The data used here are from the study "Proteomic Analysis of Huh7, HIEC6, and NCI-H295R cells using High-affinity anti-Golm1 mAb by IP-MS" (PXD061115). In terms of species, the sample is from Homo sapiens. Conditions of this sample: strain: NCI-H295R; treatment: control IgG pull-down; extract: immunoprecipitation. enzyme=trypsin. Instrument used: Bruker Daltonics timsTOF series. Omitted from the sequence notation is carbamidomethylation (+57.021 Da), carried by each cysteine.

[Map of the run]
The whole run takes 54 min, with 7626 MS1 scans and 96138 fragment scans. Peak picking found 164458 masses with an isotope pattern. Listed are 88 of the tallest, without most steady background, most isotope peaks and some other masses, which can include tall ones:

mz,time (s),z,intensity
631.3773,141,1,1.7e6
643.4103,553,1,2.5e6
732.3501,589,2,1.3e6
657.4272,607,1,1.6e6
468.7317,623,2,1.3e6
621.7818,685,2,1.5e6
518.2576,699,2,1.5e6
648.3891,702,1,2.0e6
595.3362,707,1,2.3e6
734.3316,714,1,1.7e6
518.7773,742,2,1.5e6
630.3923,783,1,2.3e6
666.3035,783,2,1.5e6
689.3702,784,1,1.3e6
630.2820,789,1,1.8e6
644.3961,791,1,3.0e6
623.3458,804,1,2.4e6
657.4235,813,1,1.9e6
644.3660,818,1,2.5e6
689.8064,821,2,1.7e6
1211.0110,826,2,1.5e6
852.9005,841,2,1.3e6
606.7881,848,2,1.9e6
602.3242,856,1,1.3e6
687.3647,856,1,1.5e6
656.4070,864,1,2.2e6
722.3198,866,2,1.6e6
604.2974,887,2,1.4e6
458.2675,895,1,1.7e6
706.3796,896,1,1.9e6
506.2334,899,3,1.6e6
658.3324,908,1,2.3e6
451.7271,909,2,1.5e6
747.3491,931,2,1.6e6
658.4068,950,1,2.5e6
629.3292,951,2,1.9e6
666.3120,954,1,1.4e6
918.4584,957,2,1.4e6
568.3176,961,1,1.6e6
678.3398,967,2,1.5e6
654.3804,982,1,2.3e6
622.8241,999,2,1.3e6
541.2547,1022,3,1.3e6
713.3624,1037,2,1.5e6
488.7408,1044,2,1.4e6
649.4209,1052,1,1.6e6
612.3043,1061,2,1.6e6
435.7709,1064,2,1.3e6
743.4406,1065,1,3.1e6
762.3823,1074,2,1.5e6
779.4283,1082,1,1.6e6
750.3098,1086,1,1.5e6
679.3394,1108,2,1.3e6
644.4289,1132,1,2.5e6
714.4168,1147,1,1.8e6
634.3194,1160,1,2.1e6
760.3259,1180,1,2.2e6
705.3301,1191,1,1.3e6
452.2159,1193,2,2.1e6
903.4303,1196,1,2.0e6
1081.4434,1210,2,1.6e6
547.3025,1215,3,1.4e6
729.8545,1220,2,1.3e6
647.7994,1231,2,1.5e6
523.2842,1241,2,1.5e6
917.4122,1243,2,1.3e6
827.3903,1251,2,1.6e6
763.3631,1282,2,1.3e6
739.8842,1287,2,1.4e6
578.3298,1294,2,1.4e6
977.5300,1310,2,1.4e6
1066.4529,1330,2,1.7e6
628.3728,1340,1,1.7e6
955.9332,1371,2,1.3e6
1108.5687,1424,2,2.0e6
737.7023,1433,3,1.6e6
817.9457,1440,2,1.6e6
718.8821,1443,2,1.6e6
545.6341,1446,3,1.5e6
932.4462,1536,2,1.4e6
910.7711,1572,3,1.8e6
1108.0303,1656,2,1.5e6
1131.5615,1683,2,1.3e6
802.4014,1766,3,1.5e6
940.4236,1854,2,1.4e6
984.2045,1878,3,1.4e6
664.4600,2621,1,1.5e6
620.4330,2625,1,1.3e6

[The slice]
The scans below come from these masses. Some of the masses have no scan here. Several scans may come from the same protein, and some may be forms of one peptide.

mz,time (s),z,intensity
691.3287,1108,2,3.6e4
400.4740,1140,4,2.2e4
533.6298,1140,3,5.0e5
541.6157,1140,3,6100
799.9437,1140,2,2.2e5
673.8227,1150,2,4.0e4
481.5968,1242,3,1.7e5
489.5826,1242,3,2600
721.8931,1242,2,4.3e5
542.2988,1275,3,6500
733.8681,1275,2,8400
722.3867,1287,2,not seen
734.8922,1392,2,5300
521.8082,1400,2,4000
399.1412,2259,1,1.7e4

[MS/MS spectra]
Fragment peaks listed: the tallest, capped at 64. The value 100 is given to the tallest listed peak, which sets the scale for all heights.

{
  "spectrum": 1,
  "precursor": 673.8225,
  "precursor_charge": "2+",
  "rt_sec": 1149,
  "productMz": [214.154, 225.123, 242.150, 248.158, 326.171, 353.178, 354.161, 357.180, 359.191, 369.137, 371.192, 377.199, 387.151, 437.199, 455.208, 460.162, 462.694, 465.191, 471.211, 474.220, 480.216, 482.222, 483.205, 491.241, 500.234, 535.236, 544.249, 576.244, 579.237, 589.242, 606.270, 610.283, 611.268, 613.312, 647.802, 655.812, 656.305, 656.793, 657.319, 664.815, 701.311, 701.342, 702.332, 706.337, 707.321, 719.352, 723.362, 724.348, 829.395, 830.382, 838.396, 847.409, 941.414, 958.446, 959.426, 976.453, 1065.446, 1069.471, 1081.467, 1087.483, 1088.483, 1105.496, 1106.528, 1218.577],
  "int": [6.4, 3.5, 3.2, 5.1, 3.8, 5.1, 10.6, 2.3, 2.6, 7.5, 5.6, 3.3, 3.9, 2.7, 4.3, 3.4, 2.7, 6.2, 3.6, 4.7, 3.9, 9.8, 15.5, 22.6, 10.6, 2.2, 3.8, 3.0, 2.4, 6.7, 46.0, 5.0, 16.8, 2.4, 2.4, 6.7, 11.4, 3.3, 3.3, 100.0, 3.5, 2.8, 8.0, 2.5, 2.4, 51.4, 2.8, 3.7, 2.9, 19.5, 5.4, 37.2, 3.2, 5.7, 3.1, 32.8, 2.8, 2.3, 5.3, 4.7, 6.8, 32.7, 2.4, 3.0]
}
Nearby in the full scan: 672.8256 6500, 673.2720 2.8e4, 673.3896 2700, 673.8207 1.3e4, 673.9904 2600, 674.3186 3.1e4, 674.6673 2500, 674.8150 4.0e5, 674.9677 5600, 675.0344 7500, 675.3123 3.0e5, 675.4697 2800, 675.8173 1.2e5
Peak identities: precursor-H2O^2 664.82 | y6 719.35 | y5 606.27 | y7 847.41 | y8 976.45 | y9 1105.50 | y4 491.24 | y7-NH3 830.38 | b5-NH3 611.27 | b4-NH3 483.21 | b3-NH3 354.16 | b4 500.23 | b4-H2O 482.22 | y6-NH3 702.33 | int. EEQ-H2O 369.14 | y5-NH3 589.24 | a2 214.15 | y8-H2O 958.45 | b3 371.19 | b7-H2O 838.40 | b9-H2O 1081.47 | y2 248.16 | b3-H2O 353.18 | b5-H2O 610.28 | y4-NH3 474.22 | y9-H2O 1087.48 | y8-NH3^2 480.22 | int. EEQ 387.15 | y9-H2O^2 544.25 | b6-NH3 724.35 | b2-NH3 225.12 | int. DNET 460.16 | y3 377.20 | b2 242.15 | y8-NH3 959.43 | y10 1218.58 | y7-H2O 829.40 | b6-H2O 723.36 | y6-H2O 701.34 | y3-H2O 359.19
Leading candidate: QLEEQLDNETK
ID confidence: confident, 99%

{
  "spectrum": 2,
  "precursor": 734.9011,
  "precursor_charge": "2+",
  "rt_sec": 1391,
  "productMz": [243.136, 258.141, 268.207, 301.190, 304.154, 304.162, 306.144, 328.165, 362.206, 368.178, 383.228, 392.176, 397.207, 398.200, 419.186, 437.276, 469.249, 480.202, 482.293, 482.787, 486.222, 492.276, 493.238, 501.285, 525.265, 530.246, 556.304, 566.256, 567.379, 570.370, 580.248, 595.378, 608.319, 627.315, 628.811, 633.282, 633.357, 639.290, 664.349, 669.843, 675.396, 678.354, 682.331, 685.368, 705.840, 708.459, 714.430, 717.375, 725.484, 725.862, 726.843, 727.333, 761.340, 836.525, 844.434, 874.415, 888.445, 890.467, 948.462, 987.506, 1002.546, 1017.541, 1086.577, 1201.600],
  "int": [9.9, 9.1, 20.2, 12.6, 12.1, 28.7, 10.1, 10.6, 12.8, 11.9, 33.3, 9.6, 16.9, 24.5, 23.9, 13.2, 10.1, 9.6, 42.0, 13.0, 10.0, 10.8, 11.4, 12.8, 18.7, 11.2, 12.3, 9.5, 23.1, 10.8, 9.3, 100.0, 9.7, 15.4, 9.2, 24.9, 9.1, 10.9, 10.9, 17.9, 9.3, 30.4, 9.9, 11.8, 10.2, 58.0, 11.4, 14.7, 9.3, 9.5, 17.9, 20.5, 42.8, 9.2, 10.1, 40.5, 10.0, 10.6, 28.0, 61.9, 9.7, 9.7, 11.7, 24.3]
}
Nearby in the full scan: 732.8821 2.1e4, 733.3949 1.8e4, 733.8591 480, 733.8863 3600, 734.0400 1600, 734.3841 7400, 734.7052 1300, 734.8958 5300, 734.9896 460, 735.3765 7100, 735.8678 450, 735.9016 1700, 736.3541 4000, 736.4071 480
Peak identities: b5 595.38 | y8 987.51 | b6 708.46 | y6 761.34 | b4 482.29 | y7 874.42 | b3 383.23 | y2 304.16 | y5 633.28 | y10 1201.60 | y3 419.19 | y9 1086.58 | b7 836.53
Leading candidate: [Delta:H(2)C(2)]-LKDVLLQVDDER
ID confidence: probable, 85%

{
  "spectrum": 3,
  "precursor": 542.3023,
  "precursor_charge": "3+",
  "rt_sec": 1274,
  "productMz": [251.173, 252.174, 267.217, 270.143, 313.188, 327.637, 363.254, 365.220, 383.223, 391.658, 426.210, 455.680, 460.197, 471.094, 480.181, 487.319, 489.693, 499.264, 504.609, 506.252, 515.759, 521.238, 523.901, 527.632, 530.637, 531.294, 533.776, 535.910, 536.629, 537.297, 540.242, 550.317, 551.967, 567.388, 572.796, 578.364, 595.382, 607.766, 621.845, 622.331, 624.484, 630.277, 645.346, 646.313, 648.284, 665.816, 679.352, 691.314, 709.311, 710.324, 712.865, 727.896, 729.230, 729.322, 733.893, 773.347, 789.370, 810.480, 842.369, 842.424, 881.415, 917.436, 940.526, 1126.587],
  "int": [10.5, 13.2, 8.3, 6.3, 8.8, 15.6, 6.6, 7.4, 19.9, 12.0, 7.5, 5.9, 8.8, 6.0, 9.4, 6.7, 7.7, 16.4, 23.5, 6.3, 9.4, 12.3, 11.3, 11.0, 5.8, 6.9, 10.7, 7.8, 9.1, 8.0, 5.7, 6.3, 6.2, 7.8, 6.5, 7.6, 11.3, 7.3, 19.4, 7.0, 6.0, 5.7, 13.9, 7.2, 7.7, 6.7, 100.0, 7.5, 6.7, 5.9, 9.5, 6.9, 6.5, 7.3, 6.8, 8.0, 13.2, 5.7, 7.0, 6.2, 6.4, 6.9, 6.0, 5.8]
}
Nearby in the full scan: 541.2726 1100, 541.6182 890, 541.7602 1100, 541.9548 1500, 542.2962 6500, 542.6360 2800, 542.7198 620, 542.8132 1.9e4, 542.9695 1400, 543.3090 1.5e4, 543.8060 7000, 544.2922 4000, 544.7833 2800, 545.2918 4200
Peak identities: y11^2 679.35 | b3 383.22 | y10^2 621.85 | y6 789.37 | b5 595.38 | b2-NH3 251.17 | y8^2 515.76 | precursor-NH3^3 536.63 | b5-NH3 578.36 | b3-H2O 365.22 | y7 917.44 | y9-NH3 1126.59
Leading candidate: [Delta:H(2)C(2)]-LKDVLLQVDDERR
ID confidence: possible, 40%

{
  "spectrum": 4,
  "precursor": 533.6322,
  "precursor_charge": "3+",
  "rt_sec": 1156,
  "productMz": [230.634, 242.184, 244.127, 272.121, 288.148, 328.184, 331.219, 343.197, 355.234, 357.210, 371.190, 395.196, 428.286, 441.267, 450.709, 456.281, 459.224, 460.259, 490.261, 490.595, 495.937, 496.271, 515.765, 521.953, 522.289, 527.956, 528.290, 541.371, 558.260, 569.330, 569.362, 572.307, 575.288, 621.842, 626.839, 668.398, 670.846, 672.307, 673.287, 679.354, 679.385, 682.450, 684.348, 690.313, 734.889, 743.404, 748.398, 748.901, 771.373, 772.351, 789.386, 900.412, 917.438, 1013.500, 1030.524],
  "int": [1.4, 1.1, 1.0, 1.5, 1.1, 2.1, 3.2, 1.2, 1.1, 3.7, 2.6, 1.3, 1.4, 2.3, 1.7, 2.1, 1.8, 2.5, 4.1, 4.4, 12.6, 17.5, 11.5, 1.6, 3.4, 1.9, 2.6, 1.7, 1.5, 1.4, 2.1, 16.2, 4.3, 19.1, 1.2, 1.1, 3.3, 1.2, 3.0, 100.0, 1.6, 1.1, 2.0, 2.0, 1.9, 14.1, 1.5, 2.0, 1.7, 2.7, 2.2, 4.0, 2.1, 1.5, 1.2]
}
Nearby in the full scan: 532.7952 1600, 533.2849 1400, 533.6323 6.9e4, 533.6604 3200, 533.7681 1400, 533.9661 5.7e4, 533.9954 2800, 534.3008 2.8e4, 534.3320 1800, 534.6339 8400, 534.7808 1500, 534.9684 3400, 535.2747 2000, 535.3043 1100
Peak identities: y11^2 679.35 | y10^2 621.84 | y12^3 isotope 496.27 | y9^2 572.31 | y12^2 743.40 | y12^3 495.94 | y8^2 515.77 | y4 575.29 | y7-NH3 900.41 | b3 357.21 | y11-NH3^2 670.85 | y2 331.22 | y5-NH3 673.29 | y6-NH3 772.35 | precursor-NH3^3 isotope 528.29 | y3 460.26 | int. DVLL 441.27 | y6 789.39 | b4 456.28 | y7 917.44 | b5 569.36 | int. DVL 328.18 | y5 690.31 | y12-NH3^2 734.89 | precursor-NH3^3 527.96 | y7^2 459.22 | y7-NH3^2 450.71 | y6-H2O 771.37 | a5 541.37 | y8-NH3 1013.50 | y4-NH3 558.26 | a4 428.29 | y3^2 230.63 | y6^2 395.20 | y5-H2O 672.31 | y8 1030.52 | int. KDV 343.20 | b6 682.45 | b2 242.18 | int. LLQ 355.23 | y4^2 288.15 | int. KD 244.13
Leading candidate: LKDVLLQVDDERR
ID confidence: confident, 99%

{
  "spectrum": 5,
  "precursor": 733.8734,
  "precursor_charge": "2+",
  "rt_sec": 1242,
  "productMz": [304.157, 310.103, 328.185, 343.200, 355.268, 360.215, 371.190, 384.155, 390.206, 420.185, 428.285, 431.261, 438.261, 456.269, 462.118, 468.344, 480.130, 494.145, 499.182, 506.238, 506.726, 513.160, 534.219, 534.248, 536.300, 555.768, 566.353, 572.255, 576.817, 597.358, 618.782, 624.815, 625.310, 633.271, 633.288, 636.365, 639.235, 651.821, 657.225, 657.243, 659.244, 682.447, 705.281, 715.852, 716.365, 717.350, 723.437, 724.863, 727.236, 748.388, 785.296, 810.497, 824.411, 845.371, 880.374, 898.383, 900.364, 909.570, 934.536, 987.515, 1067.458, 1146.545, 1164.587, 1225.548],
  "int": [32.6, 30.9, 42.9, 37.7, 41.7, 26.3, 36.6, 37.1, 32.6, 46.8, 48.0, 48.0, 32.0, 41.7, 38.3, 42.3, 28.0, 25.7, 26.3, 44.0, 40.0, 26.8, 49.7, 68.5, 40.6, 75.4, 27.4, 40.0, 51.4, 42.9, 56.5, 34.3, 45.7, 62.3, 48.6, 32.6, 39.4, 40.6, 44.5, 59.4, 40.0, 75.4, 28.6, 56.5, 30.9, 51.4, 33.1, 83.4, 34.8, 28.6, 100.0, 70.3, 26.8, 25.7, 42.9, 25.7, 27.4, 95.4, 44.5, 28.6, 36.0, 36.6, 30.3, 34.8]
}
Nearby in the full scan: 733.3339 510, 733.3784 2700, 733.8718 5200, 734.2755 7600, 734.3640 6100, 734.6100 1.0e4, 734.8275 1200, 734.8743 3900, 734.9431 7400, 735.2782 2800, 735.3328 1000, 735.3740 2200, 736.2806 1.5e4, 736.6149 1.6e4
Against scan 4, the neutral mass is about 132.14 Da lighter. Shared peaks include scan 4's b6. Moved by the same mass, divided by the ion's charge: scan 4's y6 to 657.24 (y5 here), y7 to 785.30 (y6 here), y8 to 898.38 (y7 here), y9^2 to 506.24 (y8^2 here), y10^2 to 555.77 (y9^2 here).
Peak identities: y6 785.30 | b8 909.57 | precursor-H2O^2 724.86 | y9^2 555.77 | b6 682.45 | b7 810.50 | y5 657.24 | y8^2 506.24 | int. DVL 328.19 | y7-H2O 880.37 | y5-H2O 639.24 | y6-H2O^2 384.16 | b10-NH3 1146.55 | y10 1225.55 | y2 304.16 | b4-H2O 438.26 | y7 898.38
Leading candidate: LKDVLLQVDDER with an aluminium ion in place of three protons (+23.958 Da); the site is not settled
ID confidence: probable, 90%

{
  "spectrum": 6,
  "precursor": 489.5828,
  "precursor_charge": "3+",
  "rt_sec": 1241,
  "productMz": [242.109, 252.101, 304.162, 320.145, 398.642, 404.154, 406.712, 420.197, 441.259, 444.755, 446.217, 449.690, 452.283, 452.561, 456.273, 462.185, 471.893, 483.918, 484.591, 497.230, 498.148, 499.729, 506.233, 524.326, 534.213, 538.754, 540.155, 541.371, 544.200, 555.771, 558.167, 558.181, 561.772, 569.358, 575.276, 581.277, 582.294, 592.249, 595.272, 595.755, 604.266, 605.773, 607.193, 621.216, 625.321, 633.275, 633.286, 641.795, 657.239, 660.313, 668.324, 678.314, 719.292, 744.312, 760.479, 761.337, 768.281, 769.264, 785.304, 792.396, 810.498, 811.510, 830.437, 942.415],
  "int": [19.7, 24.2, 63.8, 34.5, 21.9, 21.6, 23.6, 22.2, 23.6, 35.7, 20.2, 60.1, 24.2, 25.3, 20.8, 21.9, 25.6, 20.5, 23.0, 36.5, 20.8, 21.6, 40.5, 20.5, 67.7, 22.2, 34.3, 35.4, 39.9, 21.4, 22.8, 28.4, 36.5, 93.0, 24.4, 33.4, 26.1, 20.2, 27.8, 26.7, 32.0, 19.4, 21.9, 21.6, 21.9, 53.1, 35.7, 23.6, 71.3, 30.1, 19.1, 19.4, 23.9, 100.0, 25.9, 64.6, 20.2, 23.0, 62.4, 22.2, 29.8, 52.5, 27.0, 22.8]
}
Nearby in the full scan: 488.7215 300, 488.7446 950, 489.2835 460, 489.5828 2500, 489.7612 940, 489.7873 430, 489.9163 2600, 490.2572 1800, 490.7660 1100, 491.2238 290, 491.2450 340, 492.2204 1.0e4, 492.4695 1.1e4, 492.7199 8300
Same neutral mass as scan 5, at another charge and at about the same time. Shared peaks include that scan's b7, y2, y5, y6, y8^2 and y9^2.
Peak identities: b5 569.36 | y5 657.24 | y2 304.16 | y6 785.30 | y7^2 449.69 | y8^2 506.23 | y8-H2O^2 497.23 | y4-H2O 540.16 | y10-H2O^2 604.27 | b7 810.50 | b10^2 582.29 | y4 558.17 | y9^2 555.77 | b4 456.27 | precursor-NH3^3 483.92 | y6-NH3 768.28 | y11-H2O^2 668.32
Leading candidate: LKDVLLQVDDER with an aluminium ion in place of three protons (+23.958 Da) (unlocalised)
ID confidence: probable, 90%

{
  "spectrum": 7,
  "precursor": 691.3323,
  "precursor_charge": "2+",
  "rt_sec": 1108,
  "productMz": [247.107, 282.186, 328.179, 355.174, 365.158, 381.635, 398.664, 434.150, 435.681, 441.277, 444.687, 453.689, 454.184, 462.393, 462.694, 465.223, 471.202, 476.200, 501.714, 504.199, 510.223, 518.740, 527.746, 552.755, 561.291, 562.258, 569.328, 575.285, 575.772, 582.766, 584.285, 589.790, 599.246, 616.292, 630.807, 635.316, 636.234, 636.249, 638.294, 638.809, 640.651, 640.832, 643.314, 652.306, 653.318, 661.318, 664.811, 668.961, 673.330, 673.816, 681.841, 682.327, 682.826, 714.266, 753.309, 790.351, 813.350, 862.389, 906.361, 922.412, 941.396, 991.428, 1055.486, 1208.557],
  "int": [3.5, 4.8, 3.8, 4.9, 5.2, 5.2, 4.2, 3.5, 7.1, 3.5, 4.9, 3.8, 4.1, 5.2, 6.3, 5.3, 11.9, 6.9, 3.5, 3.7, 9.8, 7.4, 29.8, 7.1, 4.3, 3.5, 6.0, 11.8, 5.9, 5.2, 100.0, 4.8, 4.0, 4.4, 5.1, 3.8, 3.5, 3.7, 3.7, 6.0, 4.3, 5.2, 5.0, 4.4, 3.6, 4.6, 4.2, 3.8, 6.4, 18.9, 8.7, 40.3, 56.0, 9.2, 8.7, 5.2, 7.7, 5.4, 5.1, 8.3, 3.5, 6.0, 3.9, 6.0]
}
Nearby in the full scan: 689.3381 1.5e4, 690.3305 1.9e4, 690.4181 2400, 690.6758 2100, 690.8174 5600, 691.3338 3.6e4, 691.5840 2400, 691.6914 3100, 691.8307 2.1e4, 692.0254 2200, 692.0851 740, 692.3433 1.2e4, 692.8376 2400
Peak identities: y9^2 584.29 | precursor-NH3^2 682.83 | precursor-H2O^2 682.33 | y8^2 527.75 | y7^2 471.20 | y4 575.29 | y5 714.27 | b8 922.41 | y6 813.35 | y8-H2O^2 518.74 | y7-NH3^2 462.69 | b5 569.33 | y9-NH3^2 575.77 | b7-NH3 790.35 | y6-NH3^2 398.66 | y7 941.40 | b4 441.28
Leading candidate: DVLLQVDDERR plus an aluminium ion in place of three protons (+23.958 Da), site not determined
ID confidence: probable, 90%

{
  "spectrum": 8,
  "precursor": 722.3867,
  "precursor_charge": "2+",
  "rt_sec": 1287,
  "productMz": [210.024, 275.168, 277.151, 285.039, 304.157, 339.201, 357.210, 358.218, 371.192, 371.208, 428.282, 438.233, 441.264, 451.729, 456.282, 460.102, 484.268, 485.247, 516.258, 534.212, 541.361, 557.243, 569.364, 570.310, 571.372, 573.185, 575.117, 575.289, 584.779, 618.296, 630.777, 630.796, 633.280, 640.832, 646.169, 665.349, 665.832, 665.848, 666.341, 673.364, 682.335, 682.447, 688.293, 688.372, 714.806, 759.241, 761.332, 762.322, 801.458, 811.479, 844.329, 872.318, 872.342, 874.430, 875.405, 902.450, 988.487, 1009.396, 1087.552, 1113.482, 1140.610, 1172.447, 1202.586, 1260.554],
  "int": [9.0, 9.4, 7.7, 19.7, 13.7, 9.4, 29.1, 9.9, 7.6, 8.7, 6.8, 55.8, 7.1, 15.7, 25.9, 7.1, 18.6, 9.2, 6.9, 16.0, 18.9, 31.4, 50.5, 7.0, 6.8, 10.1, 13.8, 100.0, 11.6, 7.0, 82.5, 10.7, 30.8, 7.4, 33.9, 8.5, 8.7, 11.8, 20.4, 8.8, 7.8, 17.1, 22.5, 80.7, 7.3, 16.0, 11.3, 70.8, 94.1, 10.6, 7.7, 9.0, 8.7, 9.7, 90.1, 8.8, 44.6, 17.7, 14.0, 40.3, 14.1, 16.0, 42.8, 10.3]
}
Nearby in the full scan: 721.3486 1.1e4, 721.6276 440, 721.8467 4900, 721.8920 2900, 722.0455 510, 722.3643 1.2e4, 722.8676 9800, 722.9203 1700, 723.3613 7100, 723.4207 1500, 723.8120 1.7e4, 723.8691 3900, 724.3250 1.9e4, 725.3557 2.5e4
Compared with scan 6, this peptide measures about 22.97 Da lighter. Recurring here: scan 6's b4, b5 and y2. Shifted by that mass: that scan's y6 to 762.32.
Peak identities: y7 875.41 | y6 762.32 | b5 569.36 | y8 988.49 | y10 1202.59 | y5 633.28 | b3 357.21 | b4 456.28 | b6 682.45 | y4 534.21 | b10 1140.61 | y9 1087.55 | y2 304.16 | y11^2 665.85 | b7 811.48 | b3-H2O 339.20 | a4 428.28
Leading candidate: LKDVLLQ[Deamidated]VDDER
ID confidence: confident, 99%

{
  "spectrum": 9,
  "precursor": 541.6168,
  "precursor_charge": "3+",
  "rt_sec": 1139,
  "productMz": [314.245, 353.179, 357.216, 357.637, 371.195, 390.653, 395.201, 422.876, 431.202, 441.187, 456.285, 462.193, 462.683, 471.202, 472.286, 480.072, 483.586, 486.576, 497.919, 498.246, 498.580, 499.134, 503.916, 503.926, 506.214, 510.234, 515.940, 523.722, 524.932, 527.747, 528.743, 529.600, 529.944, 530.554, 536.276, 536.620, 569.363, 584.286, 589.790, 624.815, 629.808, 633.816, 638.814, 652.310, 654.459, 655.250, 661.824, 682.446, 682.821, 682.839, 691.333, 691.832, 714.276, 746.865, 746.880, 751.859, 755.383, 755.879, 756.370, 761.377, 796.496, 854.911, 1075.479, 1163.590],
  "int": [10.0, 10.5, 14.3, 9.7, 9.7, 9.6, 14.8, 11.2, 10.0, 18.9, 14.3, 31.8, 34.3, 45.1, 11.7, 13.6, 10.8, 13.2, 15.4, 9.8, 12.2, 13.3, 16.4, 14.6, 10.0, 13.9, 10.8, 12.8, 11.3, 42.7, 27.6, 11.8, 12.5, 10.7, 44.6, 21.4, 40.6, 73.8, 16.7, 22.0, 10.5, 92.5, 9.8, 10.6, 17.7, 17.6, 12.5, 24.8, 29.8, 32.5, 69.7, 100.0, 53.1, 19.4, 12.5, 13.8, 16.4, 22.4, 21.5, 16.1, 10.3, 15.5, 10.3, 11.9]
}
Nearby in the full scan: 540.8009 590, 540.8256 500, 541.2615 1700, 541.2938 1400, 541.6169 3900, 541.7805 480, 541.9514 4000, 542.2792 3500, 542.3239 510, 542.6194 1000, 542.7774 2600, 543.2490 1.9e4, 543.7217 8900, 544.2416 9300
Against scan 4, the neutral mass is about 23.95 Da heavier. Recurring here: that scan's b3, b4, b5 and b6. Shifted by that mass, divided by the ion's charge: scan 4's y5 to 714.28, y7^2 to 471.20, y8^2 to 527.75, y9^2 to 584.29, y10^2 to 633.82.
Peak identities: y11^2 isotope 691.83 | y10^2 633.82 | y9^2 584.29 | y11^2 691.33 | y5 714.28 | y7^2 471.20 | y8^2 527.75 | b5 569.36 | y7-NH3^2 462.68 | y7-H2O^2 462.19 | y11-NH3^2 682.82 | b6 682.45 | y12^2 isotope 755.88 | y10-H2O^2 624.82 | y12-NH3^2 746.87 | y12^2 755.38 | y12^3 503.93 | b3 357.22 | b4 456.29 | b10 1163.59 | y5^2 357.64
Leading candidate: LKDVLLQVDDERR + an aluminium ion in place of three protons (+23.958 Da) (site open)
ID confidence: probable, 90%

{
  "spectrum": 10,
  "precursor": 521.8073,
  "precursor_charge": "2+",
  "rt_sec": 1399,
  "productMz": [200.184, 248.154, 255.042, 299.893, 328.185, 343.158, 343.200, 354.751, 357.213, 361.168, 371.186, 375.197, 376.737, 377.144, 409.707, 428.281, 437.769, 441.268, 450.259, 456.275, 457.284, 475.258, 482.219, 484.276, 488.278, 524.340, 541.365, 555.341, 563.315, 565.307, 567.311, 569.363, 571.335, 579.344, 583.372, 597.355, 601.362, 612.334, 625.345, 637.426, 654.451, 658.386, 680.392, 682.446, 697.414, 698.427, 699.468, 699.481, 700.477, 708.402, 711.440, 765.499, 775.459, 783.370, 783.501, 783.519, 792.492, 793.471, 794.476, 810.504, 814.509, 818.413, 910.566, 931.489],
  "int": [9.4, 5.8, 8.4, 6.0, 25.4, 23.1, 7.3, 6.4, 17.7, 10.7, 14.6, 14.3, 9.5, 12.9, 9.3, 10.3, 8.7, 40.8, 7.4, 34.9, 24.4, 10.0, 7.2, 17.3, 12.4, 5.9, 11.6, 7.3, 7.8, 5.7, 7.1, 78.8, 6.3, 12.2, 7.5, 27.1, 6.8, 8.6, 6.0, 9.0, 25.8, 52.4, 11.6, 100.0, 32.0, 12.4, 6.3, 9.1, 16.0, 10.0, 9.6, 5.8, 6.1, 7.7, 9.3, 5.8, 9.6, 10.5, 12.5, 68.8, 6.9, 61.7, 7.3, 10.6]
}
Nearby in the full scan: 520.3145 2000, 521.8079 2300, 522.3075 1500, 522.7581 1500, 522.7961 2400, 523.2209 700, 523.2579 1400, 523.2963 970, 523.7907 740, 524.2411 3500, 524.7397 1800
Compared with scan 4, this peptide measures about 556.27 Da lighter. The peaks in common include that scan's b3, b4, b5 and b6. Shifted by that mass: that scan's y7 to 361.17 (y3 here).
Peak identities: b6 682.45 | b5 569.36 | b7 810.50 | int. DVLL 441.27 | b4 456.28 | a6 654.45 | int. DVL 328.19 | y3-H2O 343.16 | b3 357.21 | a5 541.37 | y3 361.17 | b7-NH3 793.47 | a4 428.28 | b7-H2O 792.49
Leading candidate: LKDVLLQVD
ID confidence: confident, 98%

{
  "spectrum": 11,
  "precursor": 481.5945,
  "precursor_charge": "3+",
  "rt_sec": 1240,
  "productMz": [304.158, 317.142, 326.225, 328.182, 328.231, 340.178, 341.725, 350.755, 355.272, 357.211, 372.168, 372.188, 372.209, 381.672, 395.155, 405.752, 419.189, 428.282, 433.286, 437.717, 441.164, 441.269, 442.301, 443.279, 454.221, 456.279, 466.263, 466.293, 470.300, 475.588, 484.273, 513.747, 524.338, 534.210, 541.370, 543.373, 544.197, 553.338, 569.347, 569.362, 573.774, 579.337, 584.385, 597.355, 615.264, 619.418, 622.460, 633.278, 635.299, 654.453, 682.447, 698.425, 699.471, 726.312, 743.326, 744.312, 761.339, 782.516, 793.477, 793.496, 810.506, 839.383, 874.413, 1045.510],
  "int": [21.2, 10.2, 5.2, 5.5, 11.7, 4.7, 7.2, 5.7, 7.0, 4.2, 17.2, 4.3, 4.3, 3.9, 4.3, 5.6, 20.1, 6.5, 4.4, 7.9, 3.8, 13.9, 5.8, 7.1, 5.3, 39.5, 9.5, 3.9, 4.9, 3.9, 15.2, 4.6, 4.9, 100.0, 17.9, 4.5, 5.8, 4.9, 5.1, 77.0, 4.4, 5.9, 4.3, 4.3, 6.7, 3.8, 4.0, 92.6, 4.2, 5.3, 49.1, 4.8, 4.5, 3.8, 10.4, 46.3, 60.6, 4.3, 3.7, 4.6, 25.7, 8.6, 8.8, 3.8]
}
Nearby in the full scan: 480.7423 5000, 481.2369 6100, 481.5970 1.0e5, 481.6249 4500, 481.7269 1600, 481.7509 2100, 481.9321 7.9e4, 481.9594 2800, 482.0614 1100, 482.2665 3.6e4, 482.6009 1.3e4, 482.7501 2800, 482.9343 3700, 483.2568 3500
Compared with scan 8, the neutral mass is about 1.00 Da lighter. Shared peaks include that scan's b3, b4, b5, b6, y2, y4 and y5. Moved by the same mass: scan 8's y6 to 761.34, y7 to 874.41.
Peak identities: y4 534.21 | y5 633.28 | b5 569.36 | y6 761.34 | b6 682.45 | y6-NH3 744.31 | b4 456.28 | b7 810.51 | y2 304.16 | y3 419.19 | a5 541.37 | y6-H2O^2 372.17 | int. DVLL 441.27 | y6-H2O 743.33 | y5^2 317.14 | y7 874.41 | y7^2 437.72 | b6^2 341.73 | y5-H2O 615.26 | a4 428.28 | b7^2 405.75 | int. DVL 328.18 | a6 654.45 | b3-NH3 340.18 | b3 357.21 | precursor-H2O^3 475.59 | b7-NH3 793.48
Leading candidate: LKDVLLQVDDER
ID confidence: confident, 99%

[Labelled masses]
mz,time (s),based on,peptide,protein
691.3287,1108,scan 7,"DVLLQVDDERR plus an aluminium ion in place of three protons (+23.958 Da), site not determined",MYH9
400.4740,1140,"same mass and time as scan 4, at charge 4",LKDVLLQVDDERR,MYH9
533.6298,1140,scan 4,LKDVLLQVDDERR,MYH9
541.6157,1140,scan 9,LKDVLLQVDDERR with an aluminium ion in place of three protons (+23.958 Da) (unlocalised),MYH9
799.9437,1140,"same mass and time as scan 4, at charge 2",LKDVLLQVDDERR,MYH9
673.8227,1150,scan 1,QLEEQLDNETK,MYH9
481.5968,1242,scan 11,LKDVLLQVDDER,MYH9
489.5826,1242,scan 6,LKDVLLQVDDER + an aluminium ion in place of three protons (+23.958 Da) (site open),MYH9
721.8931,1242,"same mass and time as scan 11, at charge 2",LKDVLLQVDDER,MYH9
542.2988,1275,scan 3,[Delta:H(2)C(2)]-LKDVLLQVDDERR (only a guess),"MYH9, if the peptide is right"
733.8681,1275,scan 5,LKDVLLQVDDER with an aluminium ion in place of three protons (+23.958 Da); the site is not settled,MYH9
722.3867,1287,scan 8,LKDVLLQ[Deamidated]VDDER,MYH9
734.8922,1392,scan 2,[Delta:H(2)C(2)]-LKDVLLQVDDER,MYH9
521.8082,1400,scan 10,LKDVLLQVD,MYH9
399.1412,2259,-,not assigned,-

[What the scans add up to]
- Scans 1, 2, 4, 5, 6, 7, 8, 9, 10 and 11: 5 peptides of Myosin-9 (MYH9, P35579). These scans cover residues 1818-1828 and 1844-1856 of its 1960 residues. Scan 3 may belong here too.